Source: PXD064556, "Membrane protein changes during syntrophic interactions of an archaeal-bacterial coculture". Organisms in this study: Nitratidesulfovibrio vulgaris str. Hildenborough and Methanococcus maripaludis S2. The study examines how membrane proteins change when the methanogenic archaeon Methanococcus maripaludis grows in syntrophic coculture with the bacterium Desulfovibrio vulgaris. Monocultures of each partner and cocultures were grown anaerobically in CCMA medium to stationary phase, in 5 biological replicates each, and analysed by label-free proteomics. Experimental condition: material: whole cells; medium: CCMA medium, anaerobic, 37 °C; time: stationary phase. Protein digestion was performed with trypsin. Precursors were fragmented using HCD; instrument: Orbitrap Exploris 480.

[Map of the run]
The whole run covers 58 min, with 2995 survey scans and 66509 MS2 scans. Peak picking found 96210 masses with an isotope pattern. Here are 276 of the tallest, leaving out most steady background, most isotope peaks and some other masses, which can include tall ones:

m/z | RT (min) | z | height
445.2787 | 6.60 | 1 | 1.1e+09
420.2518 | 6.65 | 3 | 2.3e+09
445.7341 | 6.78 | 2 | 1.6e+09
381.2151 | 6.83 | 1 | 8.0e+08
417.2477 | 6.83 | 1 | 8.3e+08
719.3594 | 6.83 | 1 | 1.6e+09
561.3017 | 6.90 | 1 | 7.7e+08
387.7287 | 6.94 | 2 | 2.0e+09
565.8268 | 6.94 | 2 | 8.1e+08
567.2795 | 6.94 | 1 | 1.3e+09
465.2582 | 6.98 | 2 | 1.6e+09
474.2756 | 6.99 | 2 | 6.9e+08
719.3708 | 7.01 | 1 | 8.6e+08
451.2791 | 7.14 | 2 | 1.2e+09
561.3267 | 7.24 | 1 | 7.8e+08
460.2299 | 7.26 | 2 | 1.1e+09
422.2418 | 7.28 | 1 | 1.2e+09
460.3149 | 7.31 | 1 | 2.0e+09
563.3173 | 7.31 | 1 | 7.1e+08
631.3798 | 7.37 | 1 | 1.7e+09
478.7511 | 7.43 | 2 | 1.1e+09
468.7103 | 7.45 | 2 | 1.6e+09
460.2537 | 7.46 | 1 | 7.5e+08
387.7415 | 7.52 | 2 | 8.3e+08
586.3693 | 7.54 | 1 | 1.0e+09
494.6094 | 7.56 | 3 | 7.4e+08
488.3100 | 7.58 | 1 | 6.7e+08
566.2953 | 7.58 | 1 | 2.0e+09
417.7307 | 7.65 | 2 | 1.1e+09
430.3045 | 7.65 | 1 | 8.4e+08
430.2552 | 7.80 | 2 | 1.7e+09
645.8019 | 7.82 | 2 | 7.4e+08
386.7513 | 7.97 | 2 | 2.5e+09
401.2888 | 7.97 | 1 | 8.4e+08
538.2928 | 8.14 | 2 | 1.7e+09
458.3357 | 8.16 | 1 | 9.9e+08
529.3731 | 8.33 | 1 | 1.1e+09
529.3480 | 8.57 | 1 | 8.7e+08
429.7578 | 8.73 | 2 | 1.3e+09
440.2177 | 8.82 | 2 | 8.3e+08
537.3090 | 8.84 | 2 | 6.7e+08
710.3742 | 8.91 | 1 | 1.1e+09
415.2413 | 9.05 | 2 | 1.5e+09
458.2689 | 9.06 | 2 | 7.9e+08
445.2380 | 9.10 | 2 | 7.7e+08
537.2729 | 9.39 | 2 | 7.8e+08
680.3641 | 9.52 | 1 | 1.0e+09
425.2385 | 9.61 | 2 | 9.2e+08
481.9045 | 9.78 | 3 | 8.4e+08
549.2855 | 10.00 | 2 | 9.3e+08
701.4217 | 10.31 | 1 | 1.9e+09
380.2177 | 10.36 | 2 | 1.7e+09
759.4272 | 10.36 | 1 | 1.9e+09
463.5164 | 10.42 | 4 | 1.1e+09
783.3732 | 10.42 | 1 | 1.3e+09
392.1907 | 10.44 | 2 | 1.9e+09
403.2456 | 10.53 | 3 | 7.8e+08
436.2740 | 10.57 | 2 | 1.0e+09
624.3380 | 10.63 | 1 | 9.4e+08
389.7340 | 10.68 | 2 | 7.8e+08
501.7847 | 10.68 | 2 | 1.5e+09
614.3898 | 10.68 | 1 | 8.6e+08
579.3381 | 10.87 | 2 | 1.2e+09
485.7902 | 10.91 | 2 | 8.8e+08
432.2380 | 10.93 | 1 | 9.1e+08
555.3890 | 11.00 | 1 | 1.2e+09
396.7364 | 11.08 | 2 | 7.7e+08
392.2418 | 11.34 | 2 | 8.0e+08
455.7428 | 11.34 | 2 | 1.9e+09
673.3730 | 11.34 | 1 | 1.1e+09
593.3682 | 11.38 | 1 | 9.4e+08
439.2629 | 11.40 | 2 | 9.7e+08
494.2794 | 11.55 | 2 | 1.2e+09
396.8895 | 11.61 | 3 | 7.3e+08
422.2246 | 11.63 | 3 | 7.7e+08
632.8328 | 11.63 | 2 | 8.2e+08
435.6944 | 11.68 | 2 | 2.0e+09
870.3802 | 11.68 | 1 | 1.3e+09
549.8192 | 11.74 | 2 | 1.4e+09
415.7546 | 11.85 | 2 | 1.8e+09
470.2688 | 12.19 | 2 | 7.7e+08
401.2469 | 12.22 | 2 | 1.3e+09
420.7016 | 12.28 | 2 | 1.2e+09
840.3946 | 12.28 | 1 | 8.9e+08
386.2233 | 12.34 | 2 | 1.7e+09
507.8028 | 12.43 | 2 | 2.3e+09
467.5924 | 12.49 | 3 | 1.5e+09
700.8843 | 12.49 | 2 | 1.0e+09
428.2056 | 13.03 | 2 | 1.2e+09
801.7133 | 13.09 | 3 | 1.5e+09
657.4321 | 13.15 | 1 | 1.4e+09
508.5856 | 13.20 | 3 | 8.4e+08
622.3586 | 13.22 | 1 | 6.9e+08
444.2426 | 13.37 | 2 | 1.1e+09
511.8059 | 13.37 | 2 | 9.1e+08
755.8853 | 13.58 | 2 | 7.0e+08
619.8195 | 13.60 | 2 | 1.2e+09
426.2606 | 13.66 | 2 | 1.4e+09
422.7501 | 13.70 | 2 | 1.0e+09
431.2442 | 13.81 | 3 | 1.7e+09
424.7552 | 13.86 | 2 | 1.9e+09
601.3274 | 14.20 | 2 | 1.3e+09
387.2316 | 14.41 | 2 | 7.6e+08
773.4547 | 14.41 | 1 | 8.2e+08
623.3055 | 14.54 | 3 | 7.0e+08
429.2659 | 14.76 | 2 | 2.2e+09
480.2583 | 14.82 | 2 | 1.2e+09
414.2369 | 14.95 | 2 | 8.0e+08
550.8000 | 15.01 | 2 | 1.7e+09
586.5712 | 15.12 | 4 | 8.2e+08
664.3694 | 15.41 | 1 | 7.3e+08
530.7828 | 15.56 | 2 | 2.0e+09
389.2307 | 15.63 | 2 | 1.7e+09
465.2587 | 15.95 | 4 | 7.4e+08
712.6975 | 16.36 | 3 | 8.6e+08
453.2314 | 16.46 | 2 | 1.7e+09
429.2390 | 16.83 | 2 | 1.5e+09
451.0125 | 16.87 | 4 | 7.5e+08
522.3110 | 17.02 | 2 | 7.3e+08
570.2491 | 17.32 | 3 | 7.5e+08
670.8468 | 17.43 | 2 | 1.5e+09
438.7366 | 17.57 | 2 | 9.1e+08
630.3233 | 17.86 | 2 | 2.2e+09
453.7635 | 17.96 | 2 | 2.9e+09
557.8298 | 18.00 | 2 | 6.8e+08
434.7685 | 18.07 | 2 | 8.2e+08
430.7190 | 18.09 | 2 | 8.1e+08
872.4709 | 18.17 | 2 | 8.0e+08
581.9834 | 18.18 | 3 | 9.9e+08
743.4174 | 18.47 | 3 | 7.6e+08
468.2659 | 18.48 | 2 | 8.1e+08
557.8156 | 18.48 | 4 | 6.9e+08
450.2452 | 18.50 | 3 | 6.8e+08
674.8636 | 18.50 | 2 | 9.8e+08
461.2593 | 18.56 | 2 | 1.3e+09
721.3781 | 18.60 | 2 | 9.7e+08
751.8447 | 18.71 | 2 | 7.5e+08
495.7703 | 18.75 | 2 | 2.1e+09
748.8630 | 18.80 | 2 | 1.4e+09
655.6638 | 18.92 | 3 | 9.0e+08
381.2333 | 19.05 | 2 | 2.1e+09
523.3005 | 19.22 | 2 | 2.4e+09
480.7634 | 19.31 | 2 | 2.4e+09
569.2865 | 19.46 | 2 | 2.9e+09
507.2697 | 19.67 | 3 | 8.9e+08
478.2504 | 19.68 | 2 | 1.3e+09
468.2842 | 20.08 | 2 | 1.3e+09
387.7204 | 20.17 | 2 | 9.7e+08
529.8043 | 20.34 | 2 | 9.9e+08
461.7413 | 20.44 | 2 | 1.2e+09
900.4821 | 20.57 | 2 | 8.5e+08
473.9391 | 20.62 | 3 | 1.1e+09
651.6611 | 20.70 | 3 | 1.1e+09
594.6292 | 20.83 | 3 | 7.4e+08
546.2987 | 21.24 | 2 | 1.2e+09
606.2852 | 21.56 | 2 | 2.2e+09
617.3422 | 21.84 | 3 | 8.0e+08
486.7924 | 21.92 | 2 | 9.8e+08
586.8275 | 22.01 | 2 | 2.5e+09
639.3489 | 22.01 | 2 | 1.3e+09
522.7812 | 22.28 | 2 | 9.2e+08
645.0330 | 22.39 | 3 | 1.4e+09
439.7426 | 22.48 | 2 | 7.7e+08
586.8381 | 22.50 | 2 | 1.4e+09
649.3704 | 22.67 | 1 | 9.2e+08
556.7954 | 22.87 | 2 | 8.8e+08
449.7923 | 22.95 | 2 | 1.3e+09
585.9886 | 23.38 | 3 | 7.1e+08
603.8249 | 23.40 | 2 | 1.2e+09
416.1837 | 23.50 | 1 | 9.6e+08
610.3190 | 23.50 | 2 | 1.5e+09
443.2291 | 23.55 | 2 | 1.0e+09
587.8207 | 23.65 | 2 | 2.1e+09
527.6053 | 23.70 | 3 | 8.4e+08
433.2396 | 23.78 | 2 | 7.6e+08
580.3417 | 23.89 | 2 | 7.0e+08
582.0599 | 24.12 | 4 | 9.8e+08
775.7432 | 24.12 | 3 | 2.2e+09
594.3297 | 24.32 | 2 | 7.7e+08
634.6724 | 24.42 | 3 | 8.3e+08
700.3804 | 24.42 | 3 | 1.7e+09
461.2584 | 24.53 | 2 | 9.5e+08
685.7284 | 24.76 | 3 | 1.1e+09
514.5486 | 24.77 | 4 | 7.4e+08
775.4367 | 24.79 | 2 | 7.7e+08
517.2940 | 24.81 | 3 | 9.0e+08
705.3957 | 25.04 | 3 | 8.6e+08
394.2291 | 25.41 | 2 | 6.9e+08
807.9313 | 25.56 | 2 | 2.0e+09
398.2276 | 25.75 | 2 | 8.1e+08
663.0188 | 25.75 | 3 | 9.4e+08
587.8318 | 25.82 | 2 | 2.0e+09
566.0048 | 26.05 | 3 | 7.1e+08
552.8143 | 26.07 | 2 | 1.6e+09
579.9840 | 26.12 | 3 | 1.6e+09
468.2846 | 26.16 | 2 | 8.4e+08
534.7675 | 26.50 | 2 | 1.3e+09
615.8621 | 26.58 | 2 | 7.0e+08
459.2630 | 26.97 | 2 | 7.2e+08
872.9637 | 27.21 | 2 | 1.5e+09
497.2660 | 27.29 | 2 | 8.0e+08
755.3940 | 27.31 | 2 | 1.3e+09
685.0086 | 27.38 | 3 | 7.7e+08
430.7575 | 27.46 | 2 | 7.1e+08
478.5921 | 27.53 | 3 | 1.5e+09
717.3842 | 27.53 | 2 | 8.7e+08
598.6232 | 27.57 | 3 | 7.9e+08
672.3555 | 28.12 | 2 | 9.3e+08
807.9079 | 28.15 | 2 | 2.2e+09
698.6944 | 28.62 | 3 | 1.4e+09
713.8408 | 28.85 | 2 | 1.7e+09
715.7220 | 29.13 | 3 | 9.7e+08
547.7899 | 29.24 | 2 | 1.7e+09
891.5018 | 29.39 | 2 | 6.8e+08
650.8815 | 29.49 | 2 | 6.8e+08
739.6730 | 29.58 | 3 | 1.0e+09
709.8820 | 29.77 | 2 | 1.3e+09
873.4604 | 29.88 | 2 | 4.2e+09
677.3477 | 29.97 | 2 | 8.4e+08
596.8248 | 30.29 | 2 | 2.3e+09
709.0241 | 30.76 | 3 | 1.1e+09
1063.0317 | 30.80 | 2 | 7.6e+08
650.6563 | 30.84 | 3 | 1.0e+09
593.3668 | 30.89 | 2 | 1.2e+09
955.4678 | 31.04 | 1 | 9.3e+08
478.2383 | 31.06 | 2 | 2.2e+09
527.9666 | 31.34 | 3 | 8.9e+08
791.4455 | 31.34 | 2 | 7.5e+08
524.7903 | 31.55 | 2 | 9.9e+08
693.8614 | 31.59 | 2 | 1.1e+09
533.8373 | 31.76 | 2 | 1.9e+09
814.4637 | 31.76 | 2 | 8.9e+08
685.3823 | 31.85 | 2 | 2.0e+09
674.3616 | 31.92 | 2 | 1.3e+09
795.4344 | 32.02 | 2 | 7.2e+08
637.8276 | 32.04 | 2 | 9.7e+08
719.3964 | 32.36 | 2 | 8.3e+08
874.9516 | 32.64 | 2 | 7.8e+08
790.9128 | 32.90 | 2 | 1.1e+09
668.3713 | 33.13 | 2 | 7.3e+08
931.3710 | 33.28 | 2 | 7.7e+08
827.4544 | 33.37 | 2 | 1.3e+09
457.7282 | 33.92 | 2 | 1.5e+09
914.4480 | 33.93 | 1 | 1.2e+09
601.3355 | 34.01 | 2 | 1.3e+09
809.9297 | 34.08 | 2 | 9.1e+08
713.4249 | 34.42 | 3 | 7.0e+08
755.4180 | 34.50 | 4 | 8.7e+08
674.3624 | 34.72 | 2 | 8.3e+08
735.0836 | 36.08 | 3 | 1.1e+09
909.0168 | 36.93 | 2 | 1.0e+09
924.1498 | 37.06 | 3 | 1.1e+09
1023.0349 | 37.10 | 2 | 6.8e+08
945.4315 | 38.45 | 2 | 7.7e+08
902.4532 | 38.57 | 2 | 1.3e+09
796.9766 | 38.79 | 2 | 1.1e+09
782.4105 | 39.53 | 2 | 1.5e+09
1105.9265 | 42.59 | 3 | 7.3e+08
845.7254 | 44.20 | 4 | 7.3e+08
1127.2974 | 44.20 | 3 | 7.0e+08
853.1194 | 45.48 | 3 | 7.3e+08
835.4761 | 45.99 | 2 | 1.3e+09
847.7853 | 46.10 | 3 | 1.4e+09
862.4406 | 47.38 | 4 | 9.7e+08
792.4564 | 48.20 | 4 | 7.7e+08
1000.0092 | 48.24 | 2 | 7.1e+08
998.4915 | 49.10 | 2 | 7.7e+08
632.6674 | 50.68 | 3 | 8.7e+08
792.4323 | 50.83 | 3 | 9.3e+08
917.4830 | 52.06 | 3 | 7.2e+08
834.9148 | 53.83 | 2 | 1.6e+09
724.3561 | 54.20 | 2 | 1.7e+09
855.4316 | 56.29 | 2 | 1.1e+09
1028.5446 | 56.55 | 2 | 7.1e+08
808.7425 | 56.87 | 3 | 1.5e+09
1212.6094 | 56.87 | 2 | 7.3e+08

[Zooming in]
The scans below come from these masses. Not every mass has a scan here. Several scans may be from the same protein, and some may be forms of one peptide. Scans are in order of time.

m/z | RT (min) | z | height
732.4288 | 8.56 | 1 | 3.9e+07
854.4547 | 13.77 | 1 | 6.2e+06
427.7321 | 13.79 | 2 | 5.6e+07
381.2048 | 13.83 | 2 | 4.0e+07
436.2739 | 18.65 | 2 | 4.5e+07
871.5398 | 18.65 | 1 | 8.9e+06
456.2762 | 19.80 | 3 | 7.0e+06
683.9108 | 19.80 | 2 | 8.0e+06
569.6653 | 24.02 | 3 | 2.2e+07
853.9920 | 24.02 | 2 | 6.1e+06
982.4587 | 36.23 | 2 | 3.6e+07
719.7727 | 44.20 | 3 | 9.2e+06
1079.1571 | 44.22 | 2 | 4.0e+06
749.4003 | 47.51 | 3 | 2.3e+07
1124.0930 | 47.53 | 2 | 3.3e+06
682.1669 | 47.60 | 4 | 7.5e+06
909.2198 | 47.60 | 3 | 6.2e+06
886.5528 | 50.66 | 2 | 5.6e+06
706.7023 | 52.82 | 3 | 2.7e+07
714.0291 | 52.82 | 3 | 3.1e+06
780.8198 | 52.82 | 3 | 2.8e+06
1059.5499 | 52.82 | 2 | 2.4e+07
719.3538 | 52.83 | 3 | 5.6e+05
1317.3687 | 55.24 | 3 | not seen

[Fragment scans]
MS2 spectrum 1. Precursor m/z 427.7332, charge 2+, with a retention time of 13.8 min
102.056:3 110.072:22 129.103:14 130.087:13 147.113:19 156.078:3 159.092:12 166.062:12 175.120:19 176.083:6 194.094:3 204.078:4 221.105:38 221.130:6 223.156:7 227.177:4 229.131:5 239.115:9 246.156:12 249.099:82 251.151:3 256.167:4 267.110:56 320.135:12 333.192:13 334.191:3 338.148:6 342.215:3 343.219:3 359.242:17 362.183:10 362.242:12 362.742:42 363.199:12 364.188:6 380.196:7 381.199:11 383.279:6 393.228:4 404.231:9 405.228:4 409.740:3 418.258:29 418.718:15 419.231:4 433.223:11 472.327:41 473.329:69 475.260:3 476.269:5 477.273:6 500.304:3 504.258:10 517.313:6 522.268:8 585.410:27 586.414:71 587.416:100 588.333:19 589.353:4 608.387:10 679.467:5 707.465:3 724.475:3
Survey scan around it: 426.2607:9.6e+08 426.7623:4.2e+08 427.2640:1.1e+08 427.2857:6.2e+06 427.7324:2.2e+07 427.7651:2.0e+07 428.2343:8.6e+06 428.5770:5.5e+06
Annotation:
147.113 y1 +K
333.192 y2 +W
404.231 y3 +A
517.313 y4 +L
267.110 b2 +EH
338.148 b3 +A
522.268 b5 +LA
129.103 y1-H2O
130.087 y1-NH3
249.099 b2-H2O
320.135 b3-H2O
433.223 b4-H2O
504.258 b5-H2O
102.056 a1
239.115 a2
418.718 precursor-H2O++
256.167 internal-ALA
393.228 internal-HALA
110.072 imm(H)
159.092 imm(W)
Proposed peptide: EHALAWK [99%]
Probable second peptide in the scan: EHILLAR (2+, m/z 426.26): y1 175.120, y2 246.156, y3 359.242, b3 380.196, y4 472.327, y5 585.410

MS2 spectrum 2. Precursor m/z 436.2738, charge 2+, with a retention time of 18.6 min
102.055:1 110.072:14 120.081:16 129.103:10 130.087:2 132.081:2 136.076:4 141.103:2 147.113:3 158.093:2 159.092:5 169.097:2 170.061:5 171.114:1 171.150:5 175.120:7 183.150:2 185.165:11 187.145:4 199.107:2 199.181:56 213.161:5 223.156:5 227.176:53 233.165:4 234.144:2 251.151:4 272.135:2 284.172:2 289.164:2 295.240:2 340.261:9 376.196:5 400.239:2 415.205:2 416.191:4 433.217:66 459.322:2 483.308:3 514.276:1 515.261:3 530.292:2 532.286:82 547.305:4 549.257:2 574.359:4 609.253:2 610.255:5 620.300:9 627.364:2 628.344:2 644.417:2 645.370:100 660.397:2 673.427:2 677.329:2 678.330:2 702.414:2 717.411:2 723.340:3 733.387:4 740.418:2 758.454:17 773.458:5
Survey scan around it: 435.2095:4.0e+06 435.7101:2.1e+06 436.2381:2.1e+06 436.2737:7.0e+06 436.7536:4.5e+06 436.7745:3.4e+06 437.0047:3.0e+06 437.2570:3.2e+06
Annotation:
175.120 y1 +R
289.164 y3 +GG
376.196 y4 +S
433.217 y5 +G
532.286 y6 +V
645.370 y7 +I
758.454 y8 +L
227.176 b2 +IL
340.261 b3 +I
158.093 y1-NH3
272.135 y3-NH3
415.205 y5-H2O
416.191 y5-NH3
514.276 y6-H2O
515.261 y6-NH3
627.364 y7-H2O
628.344 y7-NH3
199.181 a2
185.165 internal-IV-CO
213.161 internal-IV
Proposed peptide: ILIVGSGGR [99%]

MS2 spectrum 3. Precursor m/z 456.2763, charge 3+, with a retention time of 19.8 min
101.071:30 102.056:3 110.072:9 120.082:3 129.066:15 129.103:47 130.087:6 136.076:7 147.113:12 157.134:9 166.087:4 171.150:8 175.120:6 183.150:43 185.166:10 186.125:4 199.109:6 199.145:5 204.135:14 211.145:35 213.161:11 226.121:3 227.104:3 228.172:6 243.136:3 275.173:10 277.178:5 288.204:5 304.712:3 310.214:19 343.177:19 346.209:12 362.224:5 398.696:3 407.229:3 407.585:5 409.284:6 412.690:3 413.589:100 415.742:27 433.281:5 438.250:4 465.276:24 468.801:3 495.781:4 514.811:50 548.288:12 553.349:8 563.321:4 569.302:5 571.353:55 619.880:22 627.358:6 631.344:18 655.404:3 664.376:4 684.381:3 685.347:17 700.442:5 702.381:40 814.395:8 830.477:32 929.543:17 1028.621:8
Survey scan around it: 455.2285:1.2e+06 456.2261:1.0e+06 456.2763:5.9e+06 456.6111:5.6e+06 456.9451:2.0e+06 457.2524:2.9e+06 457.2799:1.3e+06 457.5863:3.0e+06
Annotation:
147.113 y1 +K
204.135 y2 +G
275.173 y3 +A
346.209 y4 +A
631.344 y7 +DGL
702.381 y8 +A
830.477 y9 +K
415.742 y9++
929.543 y10 +V
465.276 y10++
1028.621 y11 +V
514.811 y11++
571.353 y12++ +L
619.880 y13++ +P
413.589 y13+++
655.404 y14++ +A
129.066 b2 +GA
226.121 b3 +P
129.103 y1-H2O
130.087 y1-NH3
186.125 y2-H2O
343.177 y8-NH3++
407.229 y9-NH3++
101.071 a2
171.150 internal-VV-CO
183.150 internal-PL-CO
185.166 internal-LV-CO
199.145 internal-VV
211.145 internal-PL
213.161 internal-LV
228.172 internal-VK
310.214 internal-PLV
409.284 internal-PLVV
Proposed peptide: GAPLVVKADGLAAGK [99%]

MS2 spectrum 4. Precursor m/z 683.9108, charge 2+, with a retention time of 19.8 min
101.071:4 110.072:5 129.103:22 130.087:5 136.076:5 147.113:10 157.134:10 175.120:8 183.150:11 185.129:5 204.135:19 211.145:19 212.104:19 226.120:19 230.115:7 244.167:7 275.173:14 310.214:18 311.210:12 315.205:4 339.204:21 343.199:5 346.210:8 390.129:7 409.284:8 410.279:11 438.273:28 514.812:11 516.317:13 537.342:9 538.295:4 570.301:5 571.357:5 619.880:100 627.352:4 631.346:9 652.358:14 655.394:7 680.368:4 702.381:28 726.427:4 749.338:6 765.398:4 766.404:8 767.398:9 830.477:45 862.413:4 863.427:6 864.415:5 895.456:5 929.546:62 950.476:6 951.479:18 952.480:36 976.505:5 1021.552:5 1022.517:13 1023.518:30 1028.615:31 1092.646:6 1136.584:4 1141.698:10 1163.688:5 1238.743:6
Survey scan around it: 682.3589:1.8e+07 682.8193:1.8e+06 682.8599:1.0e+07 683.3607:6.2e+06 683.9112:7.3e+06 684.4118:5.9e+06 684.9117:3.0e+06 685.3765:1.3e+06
Same neutral mass as scan 3, in a different charge state and at about the same time. Shared peaks include scan 3's y8, y9, y10, y11, y11++, y12++, y13++ and y14++.
Annotation:
147.113 y1 +K
204.135 y2 +G
275.173 y3 +A
346.210 y4 +A
516.317 y6 +GL
631.346 y7 +D
702.381 y8 +A
830.477 y9 +K
929.546 y10 +V
1028.615 y11 +V
514.812 y11++
1141.698 y12 +L
571.357 y12++
1238.743 y13 +P
619.880 y13++
655.394 y14++ +A
226.120 b3 +GAP
339.204 b4 +L
438.273 b5 +V
537.342 b6 +V
1092.646 b12
1163.688 b13 +A
129.103 y1-H2O
130.087 y1-NH3
101.071 a2
311.210 a4
410.279 a5
157.134 internal-LA-CO
183.150 internal-PL-CO
185.129 internal-LA
211.145 internal-PL
310.214 internal-PLV
409.284 internal-PLVV
Proposed peptide: GAPLVVKADGLAAGK [99%]
Probable second peptide in the scan: ASALAGQSGTLTMR (2+, m/z 682.36): y1 175.120, b3 230.115, b4 343.199, y7 765.398, y9 950.476

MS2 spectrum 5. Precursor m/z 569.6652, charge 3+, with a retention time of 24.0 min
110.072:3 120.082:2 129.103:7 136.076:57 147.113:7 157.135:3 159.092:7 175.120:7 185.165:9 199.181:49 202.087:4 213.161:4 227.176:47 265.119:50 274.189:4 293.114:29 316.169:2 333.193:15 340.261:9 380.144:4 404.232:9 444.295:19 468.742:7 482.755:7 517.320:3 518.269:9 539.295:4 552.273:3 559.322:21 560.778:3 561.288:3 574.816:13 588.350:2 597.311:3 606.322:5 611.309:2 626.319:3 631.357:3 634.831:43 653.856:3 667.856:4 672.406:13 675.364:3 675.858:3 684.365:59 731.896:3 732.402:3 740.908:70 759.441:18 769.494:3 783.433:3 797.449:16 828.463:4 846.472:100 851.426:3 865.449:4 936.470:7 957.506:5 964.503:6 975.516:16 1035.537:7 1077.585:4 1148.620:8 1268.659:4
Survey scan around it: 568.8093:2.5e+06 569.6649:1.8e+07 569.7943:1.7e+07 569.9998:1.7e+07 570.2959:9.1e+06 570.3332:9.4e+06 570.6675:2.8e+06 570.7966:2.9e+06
Relative to scan 2, the neutral mass is about 835.44 Da heavier. The peaks in common include scan 2's b2 and b3. Moved by the same mass: scan 2's y5 to 1268.659 (y12 here).
Annotation:
147.113 y1 +K
333.193 y2 +W
404.232 y3 +A
517.320 y4 +L
588.350 y5 +A
606.322 y11++
1268.659 y12 +G
634.831 y12++
684.365 y13++ +V
740.908 y14++ +I
797.449 y15++ +L
227.176 b2 +IL
340.261 b3 +I
129.103 y1-H2O
316.169 y2-NH3
597.311 y11-H2O++
626.319 y12-NH3++
675.364 y13-H2O++
675.858 y13-NH3++
731.896 y14-H2O++
199.181 a2
185.165 internal-IV-CO
213.161 internal-IV
110.072 imm(H)
159.092 imm(W)
732.402 y14-H2O++ isotope
Proposed peptide: ILIVGSGGREHALAWK [99%]
Probable second peptide in the scan: YESSIDGLVR (2+, m/z 569.80): y1 175.120, y2 274.189, b2 293.114, b3 380.144, y4 444.295, y5 559.322, y6 672.406, y7 759.441, y8 846.472, y9 975.516

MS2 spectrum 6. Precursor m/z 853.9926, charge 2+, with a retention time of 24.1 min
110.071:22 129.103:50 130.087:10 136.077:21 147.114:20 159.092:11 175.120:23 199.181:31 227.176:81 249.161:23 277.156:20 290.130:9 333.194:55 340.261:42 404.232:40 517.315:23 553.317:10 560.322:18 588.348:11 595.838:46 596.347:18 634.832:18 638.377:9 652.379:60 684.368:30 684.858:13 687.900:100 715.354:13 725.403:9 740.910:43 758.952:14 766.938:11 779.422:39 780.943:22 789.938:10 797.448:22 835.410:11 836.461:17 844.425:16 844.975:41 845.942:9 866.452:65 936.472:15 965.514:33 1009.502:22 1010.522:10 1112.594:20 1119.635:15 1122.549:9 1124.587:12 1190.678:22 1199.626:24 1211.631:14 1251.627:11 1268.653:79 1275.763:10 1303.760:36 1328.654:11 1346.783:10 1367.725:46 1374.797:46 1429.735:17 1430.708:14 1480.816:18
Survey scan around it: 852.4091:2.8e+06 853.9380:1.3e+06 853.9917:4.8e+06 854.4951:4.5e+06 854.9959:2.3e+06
The same neutral mass as scan 5, in a different charge state and at about the same time. Recurring here: that scan's y3, y4, y5, y12, y12++, y13++, y14++ and y15++.
Annotation:
147.114 y1 +K
333.194 y2 +W
404.232 y3 +A
517.315 y4 +L
588.348 y5 +A
725.403 y6 +H
1124.587 y10
1211.631 y11 +S
1268.653 y12 +G
634.832 y12++
1367.725 y13 +V
684.368 y13++
1480.816 y14 +I
740.910 y14++
797.448 y15++ +L
227.176 b2 +IL
340.261 b3 +I
1119.635 b11
560.322 b11++
1190.678 b12 +A
595.838 b12++
1303.760 b13 +L
652.379 b13++
1374.797 b14 +A
687.900 b14++
780.943 b15++ +W
129.103 y1-H2O
130.087 y1-NH3
1251.627 y12-NH3
199.181 a2
1275.763 a13
844.975 precursor-H2O++
110.071 imm(H)
159.092 imm(W)
Proposed peptide: ILIVGSGGREHALAWK [99%]

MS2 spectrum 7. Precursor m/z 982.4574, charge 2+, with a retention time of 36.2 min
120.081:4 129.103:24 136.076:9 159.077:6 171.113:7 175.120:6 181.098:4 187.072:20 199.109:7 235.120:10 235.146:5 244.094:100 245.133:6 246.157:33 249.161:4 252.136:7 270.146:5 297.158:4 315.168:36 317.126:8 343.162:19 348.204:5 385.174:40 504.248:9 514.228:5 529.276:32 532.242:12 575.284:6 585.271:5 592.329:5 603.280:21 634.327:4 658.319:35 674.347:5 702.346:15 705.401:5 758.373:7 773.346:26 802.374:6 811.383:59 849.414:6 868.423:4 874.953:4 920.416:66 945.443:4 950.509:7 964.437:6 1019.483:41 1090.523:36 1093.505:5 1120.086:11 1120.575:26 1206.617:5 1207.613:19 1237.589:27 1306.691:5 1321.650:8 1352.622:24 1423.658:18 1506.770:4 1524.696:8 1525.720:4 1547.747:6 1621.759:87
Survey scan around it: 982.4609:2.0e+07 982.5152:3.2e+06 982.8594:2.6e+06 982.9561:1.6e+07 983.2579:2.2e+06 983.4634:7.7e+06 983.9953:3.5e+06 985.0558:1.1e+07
Annotation:
175.120 y1 +R
246.157 y2 +A
529.276 y5 +PAD
658.319 y6 +E
773.346 y7 +D
920.416 y8 +F
1019.483 y9 +V
1090.523 y10 +A
1237.589 y11 +F
1352.622 y12 +D
1423.658 y13 +A
1524.696 y14 +T
1621.759 y15 +P
811.383 y15++
187.072 b2 +DA
244.094 b3 +G
343.162 b4 +V
945.443 b10
802.374 y15-H2O++
159.077 a2
315.168 a4
171.113 internal-AV
181.098 internal-PT-H2O
199.109 internal-PT
252.136 internal-PTA-H2O
270.146 internal-PTA
385.174 internal-PTAD
532.242 internal-PTADF
603.280 internal-PTADFA
120.081 imm(F)
Proposed peptide: DAGVPTADFAVFDEPADAR [99%]
Probable second peptide in the scan: TDLEGKNPLEYALQDMK (2+, m/z 982.99): y5 634.327, b7 758.373, y7 868.423, y10 1207.613, y11 1321.650, y13 1506.770

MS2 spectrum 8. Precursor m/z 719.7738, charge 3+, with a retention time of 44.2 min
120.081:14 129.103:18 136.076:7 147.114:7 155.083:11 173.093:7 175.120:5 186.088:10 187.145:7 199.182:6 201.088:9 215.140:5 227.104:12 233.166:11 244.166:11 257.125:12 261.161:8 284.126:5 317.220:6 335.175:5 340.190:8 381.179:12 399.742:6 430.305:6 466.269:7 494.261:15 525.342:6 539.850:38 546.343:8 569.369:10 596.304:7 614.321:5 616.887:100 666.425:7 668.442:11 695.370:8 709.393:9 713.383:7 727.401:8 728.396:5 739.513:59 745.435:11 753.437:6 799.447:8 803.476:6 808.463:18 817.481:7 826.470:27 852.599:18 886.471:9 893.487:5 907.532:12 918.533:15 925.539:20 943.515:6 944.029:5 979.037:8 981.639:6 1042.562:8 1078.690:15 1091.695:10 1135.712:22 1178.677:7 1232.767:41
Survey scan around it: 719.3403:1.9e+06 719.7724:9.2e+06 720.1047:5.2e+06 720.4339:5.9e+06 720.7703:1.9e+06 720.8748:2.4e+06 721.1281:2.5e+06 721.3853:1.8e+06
Annotation:
147.114 y1 +K
317.220 y3 +GL
430.305 y4 +L
739.513 y7 +PLV
852.599 y8 +L
981.639 y9 +E
1078.690 y10 +P
539.850 y10++
1135.712 y11 +G
1232.767 y12 +P
616.887 y12++
666.425 y13++ +V
614.321 b5
727.401 b6 +L
826.470 b7 +V
925.539 b8 +V
129.103 y1-H2O
596.304 b5-H2O
709.393 b6-H2O
808.463 b7-H2O
907.532 b8-H2O
155.083 internal-PG
227.104 internal-PE
284.126 internal-GPE
340.190 internal-PEL
381.179 internal-PGPE
494.261 internal-PGPEL
Proposed peptide: EQKIDLVVPGPELPLVLGLK [99%]

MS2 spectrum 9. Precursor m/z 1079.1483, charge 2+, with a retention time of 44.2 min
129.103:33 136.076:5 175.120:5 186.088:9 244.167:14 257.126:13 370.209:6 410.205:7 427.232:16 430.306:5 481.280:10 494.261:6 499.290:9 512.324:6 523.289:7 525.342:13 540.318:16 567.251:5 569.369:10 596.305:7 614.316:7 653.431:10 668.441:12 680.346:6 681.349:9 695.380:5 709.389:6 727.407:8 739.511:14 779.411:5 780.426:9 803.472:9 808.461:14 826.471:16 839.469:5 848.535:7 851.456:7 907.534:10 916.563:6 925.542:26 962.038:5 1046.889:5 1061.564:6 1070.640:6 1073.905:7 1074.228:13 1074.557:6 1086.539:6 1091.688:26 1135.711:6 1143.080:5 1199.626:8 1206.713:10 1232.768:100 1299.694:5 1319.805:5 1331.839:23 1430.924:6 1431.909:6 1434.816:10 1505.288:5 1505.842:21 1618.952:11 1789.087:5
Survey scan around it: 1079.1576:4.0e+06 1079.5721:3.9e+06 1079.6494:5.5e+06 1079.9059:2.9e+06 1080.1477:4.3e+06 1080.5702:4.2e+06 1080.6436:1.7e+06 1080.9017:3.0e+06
Same neutral mass as scan 8, in a different charge state and at about the same time. Recurring here: scan 8's b5, b6, b7, b8, y4, y7, y11 and y12.
Annotation:
430.306 y4
739.511 y7 +PLV
1135.711 y11
1232.768 y12 +P
1331.839 y13 +V
1430.924 y14 +V
499.290 b4
614.316 b5 +D
727.407 b6 +L
826.471 b7 +V
925.542 b8 +V
540.318 b10++ +PG
129.103 y1-H2O
481.280 b4-H2O
596.305 b5-H2O
709.389 b6-H2O
808.461 b7-H2O
907.534 b8-H2O
1070.640 precursor-NH3++
494.261 internal-PGPEL
Proposed peptide: EQKIDLVVPGPELPLVLGLK [90%]

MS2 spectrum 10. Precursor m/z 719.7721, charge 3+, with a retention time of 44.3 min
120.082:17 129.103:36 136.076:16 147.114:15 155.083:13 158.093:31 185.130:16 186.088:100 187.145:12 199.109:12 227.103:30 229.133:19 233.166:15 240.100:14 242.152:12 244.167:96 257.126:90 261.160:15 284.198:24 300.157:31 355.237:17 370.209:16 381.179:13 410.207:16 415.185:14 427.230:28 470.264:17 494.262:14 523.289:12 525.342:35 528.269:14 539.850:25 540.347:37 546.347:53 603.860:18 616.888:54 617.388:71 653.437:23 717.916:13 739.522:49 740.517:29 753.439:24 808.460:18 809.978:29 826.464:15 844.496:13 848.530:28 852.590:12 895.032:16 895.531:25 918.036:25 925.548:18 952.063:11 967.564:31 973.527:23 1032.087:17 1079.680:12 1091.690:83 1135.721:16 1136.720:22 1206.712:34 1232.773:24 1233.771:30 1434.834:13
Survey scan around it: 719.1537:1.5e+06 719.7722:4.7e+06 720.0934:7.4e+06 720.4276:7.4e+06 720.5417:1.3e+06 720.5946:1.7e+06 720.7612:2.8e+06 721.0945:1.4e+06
The same precursor as scan 8 and at about the same time. The peaks in common include that scan's b8, y1, y7, y8, y10++, y11, y12 and y12++.
Annotation:
147.114 y1 +K
739.522 y7
852.590 y8 +L
539.850 y10++ +PE
1135.721 y11 +G
1232.773 y12 +P
616.888 y12++
826.464 b7
925.548 b8 +V
129.103 y1-H2O
240.100 b2-H2O
808.460 b7-H2O
617.388 y12++ isotope
1233.771 y12 isotope
Proposed peptide: EQKIDLVVPGPELPLVLGLK [90%]

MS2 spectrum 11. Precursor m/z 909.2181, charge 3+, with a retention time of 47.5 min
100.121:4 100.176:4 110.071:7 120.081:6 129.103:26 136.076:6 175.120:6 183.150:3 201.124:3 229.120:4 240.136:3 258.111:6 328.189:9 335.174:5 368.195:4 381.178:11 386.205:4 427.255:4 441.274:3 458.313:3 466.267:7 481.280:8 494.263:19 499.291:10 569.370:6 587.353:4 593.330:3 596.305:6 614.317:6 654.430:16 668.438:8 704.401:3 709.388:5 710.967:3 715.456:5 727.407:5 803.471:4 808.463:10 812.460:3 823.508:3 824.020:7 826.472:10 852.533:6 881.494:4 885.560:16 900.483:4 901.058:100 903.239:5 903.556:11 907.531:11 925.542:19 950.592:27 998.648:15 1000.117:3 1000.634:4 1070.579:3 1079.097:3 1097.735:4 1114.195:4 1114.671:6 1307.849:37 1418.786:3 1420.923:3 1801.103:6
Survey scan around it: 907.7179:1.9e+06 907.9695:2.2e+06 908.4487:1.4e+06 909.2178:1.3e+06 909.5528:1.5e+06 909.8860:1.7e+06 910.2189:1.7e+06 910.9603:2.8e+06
Against scan 8, this peptide measures about 568.33 Da heavier. Shared peaks include that scan's b5, b6, b7 and b8. Moved by the same mass: that scan's y1 to 715.456 (y6 here), y3 to 885.560 (y8 here), y4 to 998.648 (y9 here), y7 to 1307.849 (y12 here), y8 to 1420.923 (y13 here).
Annotation:
175.120 y1 +R
458.313 y4 +ALV
587.353 y5 +E
715.456 y6 +K
885.560 y8 +GL
998.648 y9 +L
1307.849 y12 +PLV
654.430 y12++
1420.923 y13 +L
710.967 y13++
824.020 y15++ +PE
852.533 y16++ +G
1801.103 y17 +P
901.058 y17++
950.592 y18++ +V
1000.117 y19++ +V
1114.195 y21++ +DL
258.111 b2 +EQ
386.205 b3 +K
499.291 b4 +I
614.317 b5 +D
727.407 b6 +L
826.472 b7 +V
925.542 b8 +V
1418.786 b13
368.195 b3-H2O
481.280 b4-H2O
596.305 b5-H2O
709.388 b6-H2O
808.463 b7-H2O
907.531 b8-H2O
903.556 precursor-NH3+++
201.124 internal-ID-CO
229.120 internal-ID
328.189 internal-DLV
381.178 internal-PGPE
427.255 internal-DLVV
441.274 internal-IDLV
494.263 internal-PGPEL
Proposed peptide: EQKIDLVVPGPELPLVLGLKEALVR [99%]

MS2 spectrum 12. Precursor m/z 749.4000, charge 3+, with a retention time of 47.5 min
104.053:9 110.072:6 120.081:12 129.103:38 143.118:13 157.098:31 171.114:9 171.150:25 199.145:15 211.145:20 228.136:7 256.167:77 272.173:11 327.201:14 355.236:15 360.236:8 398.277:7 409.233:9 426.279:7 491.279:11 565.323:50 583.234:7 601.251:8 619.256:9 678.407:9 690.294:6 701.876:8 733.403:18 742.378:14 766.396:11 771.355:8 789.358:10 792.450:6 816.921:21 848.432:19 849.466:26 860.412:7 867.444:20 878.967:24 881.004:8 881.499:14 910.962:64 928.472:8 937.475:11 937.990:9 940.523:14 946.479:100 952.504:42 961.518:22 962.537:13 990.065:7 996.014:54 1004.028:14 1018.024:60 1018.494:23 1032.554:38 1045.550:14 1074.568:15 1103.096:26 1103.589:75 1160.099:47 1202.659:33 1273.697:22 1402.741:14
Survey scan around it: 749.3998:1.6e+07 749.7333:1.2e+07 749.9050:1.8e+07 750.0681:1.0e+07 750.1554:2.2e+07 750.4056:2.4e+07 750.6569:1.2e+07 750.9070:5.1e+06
Annotation:
360.236 y3 +GRK
491.279 y4 +M
733.403 y6 +EI
848.432 y7 +D
961.518 y8 +L
1032.554 y9 +A
1103.589 y10 +A
1202.659 y11 +V
1273.697 y12 +A
1402.741 y13 +E
701.876 y13++
766.396 y14++ +E
816.921 y15++ +T
867.444 y16++ +T
910.962 y17++ +S
946.479 y18++ +A
996.014 y19++ +V
1045.550 y20++ +V
157.098 b2 +GV
256.167 b3 +V
355.236 b4 +V
937.475 y18-H2O++
129.103 a2
143.118 internal-VA-CO
171.114 internal-VA
171.150 internal-VV-CO
199.145 internal-VV
104.053 imm(M)
Proposed peptide: GVVVASTTEEAVAALDEIMGRK [99%]
Probable second peptide in the scan: LREVEDFEVGLLRAEFMLGNIGVHPR (4+, m/z 749.90): y2 272.173, y3 409.233, y5 565.323, y6 678.407, b6 742.378, y7 792.450, b8 1018.494

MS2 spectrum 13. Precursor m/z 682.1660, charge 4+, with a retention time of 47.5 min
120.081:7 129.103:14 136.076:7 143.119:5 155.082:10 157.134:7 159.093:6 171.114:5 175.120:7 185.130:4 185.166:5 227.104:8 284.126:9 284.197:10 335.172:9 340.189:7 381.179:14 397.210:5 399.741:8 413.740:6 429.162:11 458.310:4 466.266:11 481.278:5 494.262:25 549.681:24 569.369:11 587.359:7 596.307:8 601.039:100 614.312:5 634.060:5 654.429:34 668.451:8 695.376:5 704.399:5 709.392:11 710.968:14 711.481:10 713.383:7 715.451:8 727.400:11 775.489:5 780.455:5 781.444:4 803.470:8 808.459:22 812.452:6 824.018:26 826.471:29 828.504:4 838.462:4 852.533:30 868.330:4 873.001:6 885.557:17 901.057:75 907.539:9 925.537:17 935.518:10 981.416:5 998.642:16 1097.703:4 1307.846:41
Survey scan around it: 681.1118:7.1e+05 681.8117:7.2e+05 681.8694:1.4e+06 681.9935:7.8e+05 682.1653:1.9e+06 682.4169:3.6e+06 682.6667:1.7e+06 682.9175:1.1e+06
The same neutral mass as scan 11, at another charge and at about the same time. The peaks in common include scan 11's y8, y9, y12, y12++, y13++, y15++, y16++ and y17++.
Annotation:
175.120 y1 +R
458.310 y4 +ALV
587.359 y5 +E
715.451 y6 +K
885.557 y8 +GL
998.642 y9 +L
1097.703 y10 +V
1307.846 y12 +PL
654.429 y12++
710.968 y13++ +L
775.489 y14++ +E
824.018 y15++ +P
549.681 y15+++
852.533 y16++ +G
901.057 y17++ +P
601.039 y17+++
634.060 y18+++ +V
614.312 b5
727.400 b6 +L
826.471 b7 +V
413.740 b7++
925.537 b8 +V
780.455 b22+++
481.278 b4-H2O
596.307 b5-H2O
709.392 b6-H2O
808.459 b7-H2O
907.539 b8-H2O
143.119 internal-LG-CO
155.082 internal-PG
157.134 internal-AL-CO
171.114 internal-LG
185.130 internal-AL
227.104 internal-PE
284.126 internal-GPE
284.197 internal-LGL
340.189 internal-PEL
381.179 internal-PGPE
397.210 internal-GPEL
494.262 internal-PGPEL
Proposed peptide: EQKIDLVVPGPELPLVLGLKEALVR [99%]

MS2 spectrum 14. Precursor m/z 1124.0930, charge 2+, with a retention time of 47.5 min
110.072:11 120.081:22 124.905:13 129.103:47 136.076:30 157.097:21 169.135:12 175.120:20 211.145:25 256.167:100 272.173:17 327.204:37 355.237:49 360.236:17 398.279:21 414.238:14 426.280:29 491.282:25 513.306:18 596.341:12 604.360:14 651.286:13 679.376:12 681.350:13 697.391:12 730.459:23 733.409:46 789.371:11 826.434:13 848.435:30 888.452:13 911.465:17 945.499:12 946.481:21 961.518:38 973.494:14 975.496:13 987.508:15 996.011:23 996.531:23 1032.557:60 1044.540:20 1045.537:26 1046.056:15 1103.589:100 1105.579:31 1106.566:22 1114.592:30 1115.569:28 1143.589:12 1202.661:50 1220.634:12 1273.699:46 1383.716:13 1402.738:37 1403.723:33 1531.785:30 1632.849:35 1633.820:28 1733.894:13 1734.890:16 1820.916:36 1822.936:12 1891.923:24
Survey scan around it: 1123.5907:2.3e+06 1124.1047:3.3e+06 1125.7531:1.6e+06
Annotation:
360.236 y3 +GRK
491.282 y4 +M
604.360 y5 +I
733.409 y6 +E
848.435 y7 +D
961.518 y8 +L
1032.557 y9 +A
1103.589 y10 +A
1202.661 y11 +V
1273.699 y12 +A
1402.738 y13 +E
1531.785 y14 +E
1632.849 y15 +T
1733.894 y16 +T
1820.916 y17 +S
1891.923 y18 +A
946.481 y18++
996.011 y19++ +V
1045.537 y20++ +V
157.097 b2 +GV
256.167 b3 +V
355.237 b4 +V
513.306 b6 +AS
973.494 b10
1044.540 b11 +A
1143.589 b12 +V
987.508 y19-NH3++
596.341 b7-H2O
697.391 b8-H2O
826.434 b9-H2O
129.103 a2
945.499 a10
1114.592 precursor-H2O++
1734.890 y16 isotope
Proposed peptide: GVVVASTTEEAVAALDEIMGRK isolated at M+1 [99%]

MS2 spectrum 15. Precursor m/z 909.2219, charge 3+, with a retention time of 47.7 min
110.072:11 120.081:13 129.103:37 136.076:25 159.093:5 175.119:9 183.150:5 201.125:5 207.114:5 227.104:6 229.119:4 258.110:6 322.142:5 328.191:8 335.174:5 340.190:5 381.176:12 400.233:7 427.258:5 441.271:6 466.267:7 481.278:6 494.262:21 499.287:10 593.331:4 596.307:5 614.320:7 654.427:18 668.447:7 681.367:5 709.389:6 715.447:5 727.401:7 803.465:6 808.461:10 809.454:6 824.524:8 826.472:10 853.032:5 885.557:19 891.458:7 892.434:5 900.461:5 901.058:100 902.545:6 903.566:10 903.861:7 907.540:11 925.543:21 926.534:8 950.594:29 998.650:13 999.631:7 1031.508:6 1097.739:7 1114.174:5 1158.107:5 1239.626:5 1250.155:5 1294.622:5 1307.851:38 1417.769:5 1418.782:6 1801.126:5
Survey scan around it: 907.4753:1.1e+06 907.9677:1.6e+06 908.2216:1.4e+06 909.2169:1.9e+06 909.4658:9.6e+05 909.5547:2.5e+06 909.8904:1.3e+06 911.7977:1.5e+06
The same neutral mass as scan 13, at another charge and at about the same time. The peaks in common include scan 13's b8, y1, y6, y8, y9, y12, y12++ and y17++.
Annotation:
175.119 y1 +R
715.447 y6
885.557 y8 +GL
998.650 y9 +L
1307.851 y12 +PLV
654.427 y12++
1801.126 y17
901.058 y17++
950.594 y18++ +V
1114.174 y21++ +DLV
258.110 b2 +EQ
499.287 b4 +KI
614.320 b5 +D
727.401 b6 +L
826.472 b7 +V
925.543 b8 +V
1418.782 b13
481.278 b4-H2O
596.307 b5-H2O
709.389 b6-H2O
808.461 b7-H2O
809.454 b7-NH3
907.540 b8-H2O
201.125 internal-ID-CO
227.104 internal-PE
229.119 internal-ID
328.191 internal-DLV
340.190 internal-PEL
381.176 internal-PGPE
427.258 internal-DLVV
441.271 internal-IDLV
494.262 internal-PGPEL
Proposed peptide: EQKIDLVVPGPELPLVLGLKEALVR [90%]

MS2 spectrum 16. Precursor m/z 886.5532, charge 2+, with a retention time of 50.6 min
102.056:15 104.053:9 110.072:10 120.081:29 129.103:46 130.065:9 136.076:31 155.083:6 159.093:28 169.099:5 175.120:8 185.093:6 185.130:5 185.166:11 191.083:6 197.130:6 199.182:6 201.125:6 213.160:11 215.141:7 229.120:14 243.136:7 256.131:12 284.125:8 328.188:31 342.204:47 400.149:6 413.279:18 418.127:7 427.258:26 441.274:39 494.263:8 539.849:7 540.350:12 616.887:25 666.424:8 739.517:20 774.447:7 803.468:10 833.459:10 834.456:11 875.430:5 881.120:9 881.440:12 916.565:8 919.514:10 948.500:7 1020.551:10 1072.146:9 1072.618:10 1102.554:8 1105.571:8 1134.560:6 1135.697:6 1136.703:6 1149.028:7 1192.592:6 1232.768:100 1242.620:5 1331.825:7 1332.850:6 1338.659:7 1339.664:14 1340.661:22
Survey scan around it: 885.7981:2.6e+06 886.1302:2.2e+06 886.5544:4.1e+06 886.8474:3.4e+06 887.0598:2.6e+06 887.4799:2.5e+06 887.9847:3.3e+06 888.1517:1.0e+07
Relative to scan 9, this peptide measures about 385.19 Da lighter. Recurring here: that scan's y7, y11, y12 and y13. Shifted by that mass: that scan's b5 to 229.120 (b2 here), b7 to 441.274 (b4 here), b8 to 540.350 (b5 here).
Annotation:
739.517 y7
539.849 y10++ +PEL
1135.697 y11 +G
1232.768 y12 +P
616.887 y12++
1331.825 y13 +V
666.424 y13++
229.120 b2 +ID
342.204 b3 +L
441.274 b4 +V
540.350 b5 +V
129.103 y1-H2O
413.279 y4-NH3
201.125 a2
284.125 internal-GPE
328.188 internal-DLV
427.258 internal-DLVV
494.263 internal-PGPEL
102.056 imm(E)
1136.703 y11 isotope
Proposed peptide: IDLVVPGPELPLVLGLK [90%]

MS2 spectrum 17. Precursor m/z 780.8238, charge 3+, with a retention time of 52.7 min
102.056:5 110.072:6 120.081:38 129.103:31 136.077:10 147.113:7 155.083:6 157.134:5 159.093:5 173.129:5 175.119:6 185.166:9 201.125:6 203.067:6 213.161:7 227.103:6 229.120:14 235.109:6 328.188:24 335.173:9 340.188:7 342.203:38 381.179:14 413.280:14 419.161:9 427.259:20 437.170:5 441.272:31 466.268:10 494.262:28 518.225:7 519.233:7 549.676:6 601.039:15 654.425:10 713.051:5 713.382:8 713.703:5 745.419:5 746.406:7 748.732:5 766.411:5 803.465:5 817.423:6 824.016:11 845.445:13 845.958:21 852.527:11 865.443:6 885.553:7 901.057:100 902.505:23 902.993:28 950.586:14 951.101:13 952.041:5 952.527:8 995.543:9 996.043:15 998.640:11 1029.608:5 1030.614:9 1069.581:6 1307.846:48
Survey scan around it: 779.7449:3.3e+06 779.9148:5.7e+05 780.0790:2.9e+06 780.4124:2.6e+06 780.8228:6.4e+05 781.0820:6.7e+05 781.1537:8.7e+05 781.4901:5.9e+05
Relative to scan 11, the neutral mass is about 385.18 Da lighter. Shared peaks include scan 11's y8, y9, y12, y12++, y15++, y16++, y17++ and y18++.
Annotation:
175.119 y1 +R
885.553 y8
998.640 y9 +L
1307.846 y12 +PLV
654.425 y12++
824.016 y15++ +PEL
852.527 y16++ +G
901.057 y17++ +P
950.586 y18++ +V
229.120 b2 +ID
342.203 b3 +L
441.272 b4 +V
902.505 b9-H2O
201.125 a2
413.280 a4
328.188 internal-DLV
340.188 internal-PEL
381.179 internal-PGPE
427.259 internal-DLVV
494.262 internal-PGPEL
102.056 imm(E)
Proposed peptide: IDLVVPGPELPLVLGLKEALVR [90%]

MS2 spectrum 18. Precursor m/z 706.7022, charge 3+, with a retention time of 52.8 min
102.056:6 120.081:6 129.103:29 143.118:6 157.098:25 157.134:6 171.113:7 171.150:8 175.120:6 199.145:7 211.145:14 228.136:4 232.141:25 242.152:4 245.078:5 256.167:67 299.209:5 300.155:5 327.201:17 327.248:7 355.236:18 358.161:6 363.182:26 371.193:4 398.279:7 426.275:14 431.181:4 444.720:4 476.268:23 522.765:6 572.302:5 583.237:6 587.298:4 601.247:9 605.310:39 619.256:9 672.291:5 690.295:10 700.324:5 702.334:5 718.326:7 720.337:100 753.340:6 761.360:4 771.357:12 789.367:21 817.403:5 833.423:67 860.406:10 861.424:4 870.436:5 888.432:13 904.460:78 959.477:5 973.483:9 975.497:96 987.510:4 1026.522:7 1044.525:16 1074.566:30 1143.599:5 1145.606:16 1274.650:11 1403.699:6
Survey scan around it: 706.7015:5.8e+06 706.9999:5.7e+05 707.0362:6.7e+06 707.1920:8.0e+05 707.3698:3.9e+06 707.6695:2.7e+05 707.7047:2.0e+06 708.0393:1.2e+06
Compared with scan 12, the neutral mass is about 128.09 Da lighter. The peaks in common include scan 12's b2, b3 and b4. Shifted by that mass: that scan's y3 to 232.141 (y2 here), y4 to 363.182 (y3 here), y6 to 605.310 (y5 here), y7 to 720.337 (y6 here), y8 to 833.423 (y7 here).
Annotation:
175.120 y1 +R
232.141 y2 +G
363.182 y3 +M
476.268 y4 +I
605.310 y5 +E
720.337 y6 +D
833.423 y7 +L
904.460 y8 +A
975.497 y9 +A
1074.566 y10 +V
1145.606 y11 +A
1274.650 y12 +E
1403.699 y13 +E
157.098 b2 +GV
256.167 b3 +V
355.236 b4 +V
426.275 b5 +A
973.483 b10
1044.525 b11 +A
1143.599 b12 +V
587.298 y5-H2O
1026.522 b11-H2O
129.103 a2
398.279 a5
143.118 internal-VA-CO
171.113 internal-VA
171.150 internal-VV-CO
199.145 internal-VV
242.152 internal-AVA
245.078 internal-DE
300.155 internal-EAV
358.161 internal-LDE
371.193 internal-EAVA
431.181 internal-TEEA
102.056 imm(E)
Proposed peptide: GVVVASTTEEAVAALDEIMGR [99%]

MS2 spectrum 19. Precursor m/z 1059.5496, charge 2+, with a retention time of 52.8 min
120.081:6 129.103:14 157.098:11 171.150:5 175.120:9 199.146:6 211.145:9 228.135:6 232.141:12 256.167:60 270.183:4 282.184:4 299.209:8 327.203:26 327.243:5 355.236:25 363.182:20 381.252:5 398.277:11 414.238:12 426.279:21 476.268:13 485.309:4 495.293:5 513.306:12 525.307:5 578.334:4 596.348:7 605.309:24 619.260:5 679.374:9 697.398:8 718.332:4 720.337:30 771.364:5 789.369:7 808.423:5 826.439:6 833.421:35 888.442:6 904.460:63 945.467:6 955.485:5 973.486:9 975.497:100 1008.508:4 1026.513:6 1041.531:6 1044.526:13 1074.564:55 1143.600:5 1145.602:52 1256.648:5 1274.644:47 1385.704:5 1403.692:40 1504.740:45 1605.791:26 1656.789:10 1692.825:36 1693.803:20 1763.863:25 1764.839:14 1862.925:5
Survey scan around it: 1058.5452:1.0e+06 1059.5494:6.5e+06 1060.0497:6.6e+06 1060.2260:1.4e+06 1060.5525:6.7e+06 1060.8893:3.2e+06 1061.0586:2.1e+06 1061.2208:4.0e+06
The same neutral mass as scan 18, at another charge and at about the same time. The peaks in common include scan 18's y6, y7, y8, y9, y10, y11, y12 and y13.
Annotation:
175.120 y1 +R
232.141 y2 +G
363.182 y3 +M
476.268 y4 +I
605.309 y5 +E
720.337 y6 +D
833.421 y7 +L
904.460 y8 +A
975.497 y9 +A
1074.564 y10 +V
1145.602 y11 +A
1274.644 y12 +E
1403.692 y13 +E
1504.740 y14 +T
1605.791 y15 +T
1692.825 y16 +S
1763.863 y17 +A
1862.925 y18 +V
157.098 b2 +GV
256.167 b3 +V
355.236 b4 +V
513.306 b6 +AS
973.486 b10
1044.526 b11 +A
1143.600 b12 +V
1256.648 y12-H2O
495.293 b6-H2O
596.348 b7-H2O
697.398 b8-H2O
826.439 b9-H2O
955.485 b10-H2O
1026.513 b11-H2O
129.103 a2
327.243 a4
485.309 a6
171.150 internal-VV-CO
199.146 internal-VV
270.183 internal-VVA
Proposed peptide: GVVVASTTEEAVAALDEIMGR [99%]

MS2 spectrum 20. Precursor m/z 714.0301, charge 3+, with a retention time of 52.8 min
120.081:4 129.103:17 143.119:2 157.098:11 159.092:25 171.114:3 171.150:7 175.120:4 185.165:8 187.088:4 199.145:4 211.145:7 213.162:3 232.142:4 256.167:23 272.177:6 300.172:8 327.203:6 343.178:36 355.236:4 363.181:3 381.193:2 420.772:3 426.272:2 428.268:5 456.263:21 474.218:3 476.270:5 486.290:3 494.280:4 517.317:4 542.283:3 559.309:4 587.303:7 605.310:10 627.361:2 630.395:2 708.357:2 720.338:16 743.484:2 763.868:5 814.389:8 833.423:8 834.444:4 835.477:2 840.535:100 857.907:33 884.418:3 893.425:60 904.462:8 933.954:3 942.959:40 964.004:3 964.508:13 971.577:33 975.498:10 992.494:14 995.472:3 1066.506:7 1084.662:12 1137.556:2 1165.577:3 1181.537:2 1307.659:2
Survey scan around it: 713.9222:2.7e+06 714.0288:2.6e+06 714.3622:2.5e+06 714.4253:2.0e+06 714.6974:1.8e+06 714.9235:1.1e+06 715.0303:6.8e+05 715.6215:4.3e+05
Relative to scan 18, the neutral mass is about 21.98 Da heavier. Shared peaks include scan 18's y2, y3, y4, y5, y6, y7, y8 and y9. Moved by the same mass: that scan's b10 to 995.472, b11 to 1066.506, b12 to 1165.577.
Annotation:
175.120 y1 +R
232.142 y2 +G
363.181 y3 +M
476.270 y4 +I
605.310 y5 +E
720.338 y6 +D
833.423 y7 +L
904.462 y8 +A
975.498 y9 +A
763.868 y14++
814.389 y15++ +T
857.907 y16++ +S
893.425 y17++ +A
942.959 y18++ +V
992.494 y19++ +V
157.098 b2 +GV
256.167 b3 +V
355.236 b4 +V
426.272 b5 +A
995.472 b10
1066.506 b11 +A
1165.577 b12 +V
1307.659 b14 +AA
587.303 y5-H2O
884.418 y17-H2O++
933.954 y18-H2O++
129.103 a2
708.357 precursor-NH3+++
143.119 internal-VA-CO
171.114 internal-VA
171.150 internal-VV-CO
199.145 internal-VV
Proposed peptide: GVVVASTTEEAVAALDEIMGR with a sodium ion in place of a proton (+21.982 Da); the site is not settled [90%]

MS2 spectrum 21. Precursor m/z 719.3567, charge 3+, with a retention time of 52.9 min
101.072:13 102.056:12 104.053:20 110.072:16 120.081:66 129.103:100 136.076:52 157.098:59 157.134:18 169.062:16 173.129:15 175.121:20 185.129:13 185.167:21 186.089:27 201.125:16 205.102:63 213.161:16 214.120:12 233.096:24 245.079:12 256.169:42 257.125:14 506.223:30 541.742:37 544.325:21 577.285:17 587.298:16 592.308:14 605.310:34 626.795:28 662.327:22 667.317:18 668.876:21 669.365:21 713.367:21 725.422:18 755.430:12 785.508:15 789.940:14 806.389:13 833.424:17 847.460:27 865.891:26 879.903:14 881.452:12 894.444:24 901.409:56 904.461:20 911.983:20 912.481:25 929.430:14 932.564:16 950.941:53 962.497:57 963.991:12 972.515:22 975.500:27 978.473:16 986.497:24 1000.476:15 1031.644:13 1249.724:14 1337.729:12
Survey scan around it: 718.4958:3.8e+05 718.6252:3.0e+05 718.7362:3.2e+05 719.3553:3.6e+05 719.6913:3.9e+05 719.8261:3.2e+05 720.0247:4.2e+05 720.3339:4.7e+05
Annotation:
175.121 y1 +R
605.310 y5
833.424 y7 +LD
904.461 y8 +A
975.500 y9 +A
865.891 y16++
901.409 y17++ +A
950.941 y18++ +V
1000.476 y19++ +V
667.317 y19+++
157.098 b2 +GV
256.169 b3 +V
587.298 y5-H2O
129.103 a2
102.056 imm(E)
104.053 imm(M)
Proposed peptide: GVVVASTTEEAVAALDEIMGR, carrying a potassium ion in place of a proton (+37.956 Da) at an undetermined site [40%]

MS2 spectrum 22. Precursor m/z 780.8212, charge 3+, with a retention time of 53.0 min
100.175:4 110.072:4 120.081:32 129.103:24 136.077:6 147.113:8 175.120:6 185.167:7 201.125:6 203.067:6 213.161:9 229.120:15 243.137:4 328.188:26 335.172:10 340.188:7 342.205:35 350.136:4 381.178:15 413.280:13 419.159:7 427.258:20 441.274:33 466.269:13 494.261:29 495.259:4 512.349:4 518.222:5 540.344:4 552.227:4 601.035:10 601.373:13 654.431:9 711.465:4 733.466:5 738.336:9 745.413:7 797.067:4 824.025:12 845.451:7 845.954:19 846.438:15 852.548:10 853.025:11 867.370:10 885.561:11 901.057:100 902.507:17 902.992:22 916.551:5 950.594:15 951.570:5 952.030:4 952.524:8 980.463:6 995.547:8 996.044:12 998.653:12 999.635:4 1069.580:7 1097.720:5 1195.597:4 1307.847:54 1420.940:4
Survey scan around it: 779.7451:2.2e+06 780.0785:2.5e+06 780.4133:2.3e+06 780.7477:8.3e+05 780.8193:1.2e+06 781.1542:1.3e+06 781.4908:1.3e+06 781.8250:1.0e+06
The same precursor as scan 17 and at about the same time. Shared peaks include scan 17's y1, y8, y9, y12, y12++, y15++, y17++ and y18++.
Annotation:
175.120 y1 +R
885.561 y8
998.653 y9 +L
1097.720 y10 +V
1307.847 y12 +PL
654.431 y12++
1420.940 y13 +L
824.025 y15++ +PE
901.057 y17++ +PG
950.594 y18++ +V
229.120 b2 +ID
342.205 b3 +L
441.274 b4 +V
540.344 b5 +V
902.507 b9-H2O
201.125 a2
413.280 a4
512.349 a5
185.167 internal-LV-CO
213.161 internal-LV
243.137 internal-EL
328.188 internal-DLV
340.188 internal-PEL
381.178 internal-PGPE
427.258 internal-DLVV
494.261 internal-PGPEL
Proposed peptide: IDLVVPGPELPLVLGLKEALVR [99%]

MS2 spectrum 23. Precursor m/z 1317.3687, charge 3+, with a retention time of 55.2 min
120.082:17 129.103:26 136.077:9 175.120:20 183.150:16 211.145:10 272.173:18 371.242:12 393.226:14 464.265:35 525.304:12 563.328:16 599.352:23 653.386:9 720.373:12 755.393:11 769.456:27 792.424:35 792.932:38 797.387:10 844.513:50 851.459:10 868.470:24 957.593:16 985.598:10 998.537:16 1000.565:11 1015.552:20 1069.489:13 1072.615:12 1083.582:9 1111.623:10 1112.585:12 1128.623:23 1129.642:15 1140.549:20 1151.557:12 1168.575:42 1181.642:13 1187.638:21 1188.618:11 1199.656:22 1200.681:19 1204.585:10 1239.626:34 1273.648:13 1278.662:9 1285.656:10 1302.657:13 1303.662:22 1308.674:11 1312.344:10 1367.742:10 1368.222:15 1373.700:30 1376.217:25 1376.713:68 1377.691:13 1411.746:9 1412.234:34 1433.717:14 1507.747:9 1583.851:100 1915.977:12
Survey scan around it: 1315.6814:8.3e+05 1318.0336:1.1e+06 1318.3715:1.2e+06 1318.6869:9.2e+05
Annotation:
175.120 y1 +R
393.226 y3 +FA
464.265 y4 +A
563.328 y5 +V
844.513 y8 +PAL
957.593 y9 +L
1072.615 y10 +D
1187.638 y11 +D
1302.657 y12 +D
1373.700 y13 +A
1583.851 y15 +PI
792.424 y15++
1376.217 y28++
1411.746 y29++ +A
525.304 b5
755.393 b7 +TE
868.470 b8 +L
1015.552 b9 +F
1128.623 b10 +I
1199.656 b11 +A
1285.656 y12-NH3
851.459 b8-NH3
998.537 b9-NH3
1111.623 b10-NH3
1181.642 b11-H2O
183.150 internal-PL-CO
211.145 internal-PL
599.352 internal-PALVAF
653.386 internal-PLVTEL
120.082 imm(F)
792.932 y15++ isotope
1376.713 y28++ isotope
Proposed peptide: QSPLVTELFIAPGNGGTALEGTNVPIADDDLPALVAFAR [90%]

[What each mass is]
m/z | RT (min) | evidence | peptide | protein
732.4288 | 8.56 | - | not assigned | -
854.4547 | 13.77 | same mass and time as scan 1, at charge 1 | EHALAWK | purD
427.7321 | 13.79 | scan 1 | EHALAWK | purD
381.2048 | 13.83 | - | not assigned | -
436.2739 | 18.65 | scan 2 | ILIVGSGGR | purD
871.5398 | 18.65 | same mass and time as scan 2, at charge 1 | ILIVGSGGR | purD
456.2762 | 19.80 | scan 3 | GAPLVVKADGLAAGK | purD
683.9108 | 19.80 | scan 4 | GAPLVVKADGLAAGK | purD
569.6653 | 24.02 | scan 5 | ILIVGSGGREHALAWK | purD
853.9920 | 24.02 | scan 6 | ILIVGSGGREHALAWK | purD
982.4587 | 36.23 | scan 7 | DAGVPTADFAVFDEPADAR | purD
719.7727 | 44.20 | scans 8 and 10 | EQKIDLVVPGPELPLVLGLK | purD
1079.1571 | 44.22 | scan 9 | EQKIDLVVPGPELPLVLGLK | purD
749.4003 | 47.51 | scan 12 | GVVVASTTEEAVAALDEIMGRK | purD
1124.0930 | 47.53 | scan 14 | GVVVASTTEEAVAALDEIMGRK isolated at M+1 | purD
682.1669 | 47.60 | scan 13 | EQKIDLVVPGPELPLVLGLKEALVR | purD
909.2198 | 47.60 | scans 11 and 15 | EQKIDLVVPGPELPLVLGLKEALVR | purD
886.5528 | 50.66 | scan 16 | IDLVVPGPELPLVLGLK | purD
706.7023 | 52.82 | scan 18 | GVVVASTTEEAVAALDEIMGR | purD
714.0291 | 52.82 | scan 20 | GVVVASTTEEAVAALDEIMGR with a sodium ion in place of a proton (+21.982 Da) (unlocalised) | purD
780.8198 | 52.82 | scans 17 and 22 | IDLVVPGPELPLVLGLKEALVR | purD
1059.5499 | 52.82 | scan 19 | GVVVASTTEEAVAALDEIMGR | purD
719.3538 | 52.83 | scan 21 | GVVVASTTEEAVAALDEIMGR plus a potassium ion in place of a proton (+37.956 Da), site not determined (only a guess) | purD, if the peptide is right
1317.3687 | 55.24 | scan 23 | QSPLVTELFIAPGNGGTALEGTNVPIADDDLPALVAFAR | purD

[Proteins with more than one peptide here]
- Scans 1, 2, 3, 4, 5, 6, 7, 8, 9, 10, 11, 12, 13, 14, 15, 16, 17, 18, 19, 20, 22 and 23: 12 peptides of Phosphoribosylamine--glycine ligase (purD, Q72ET0, Nitratidesulfovibrio vulgaris). These scans cover residues 3-18, 21-84, 112-130 and 137-173 of its 424 residues. Scan 21 may belong here too.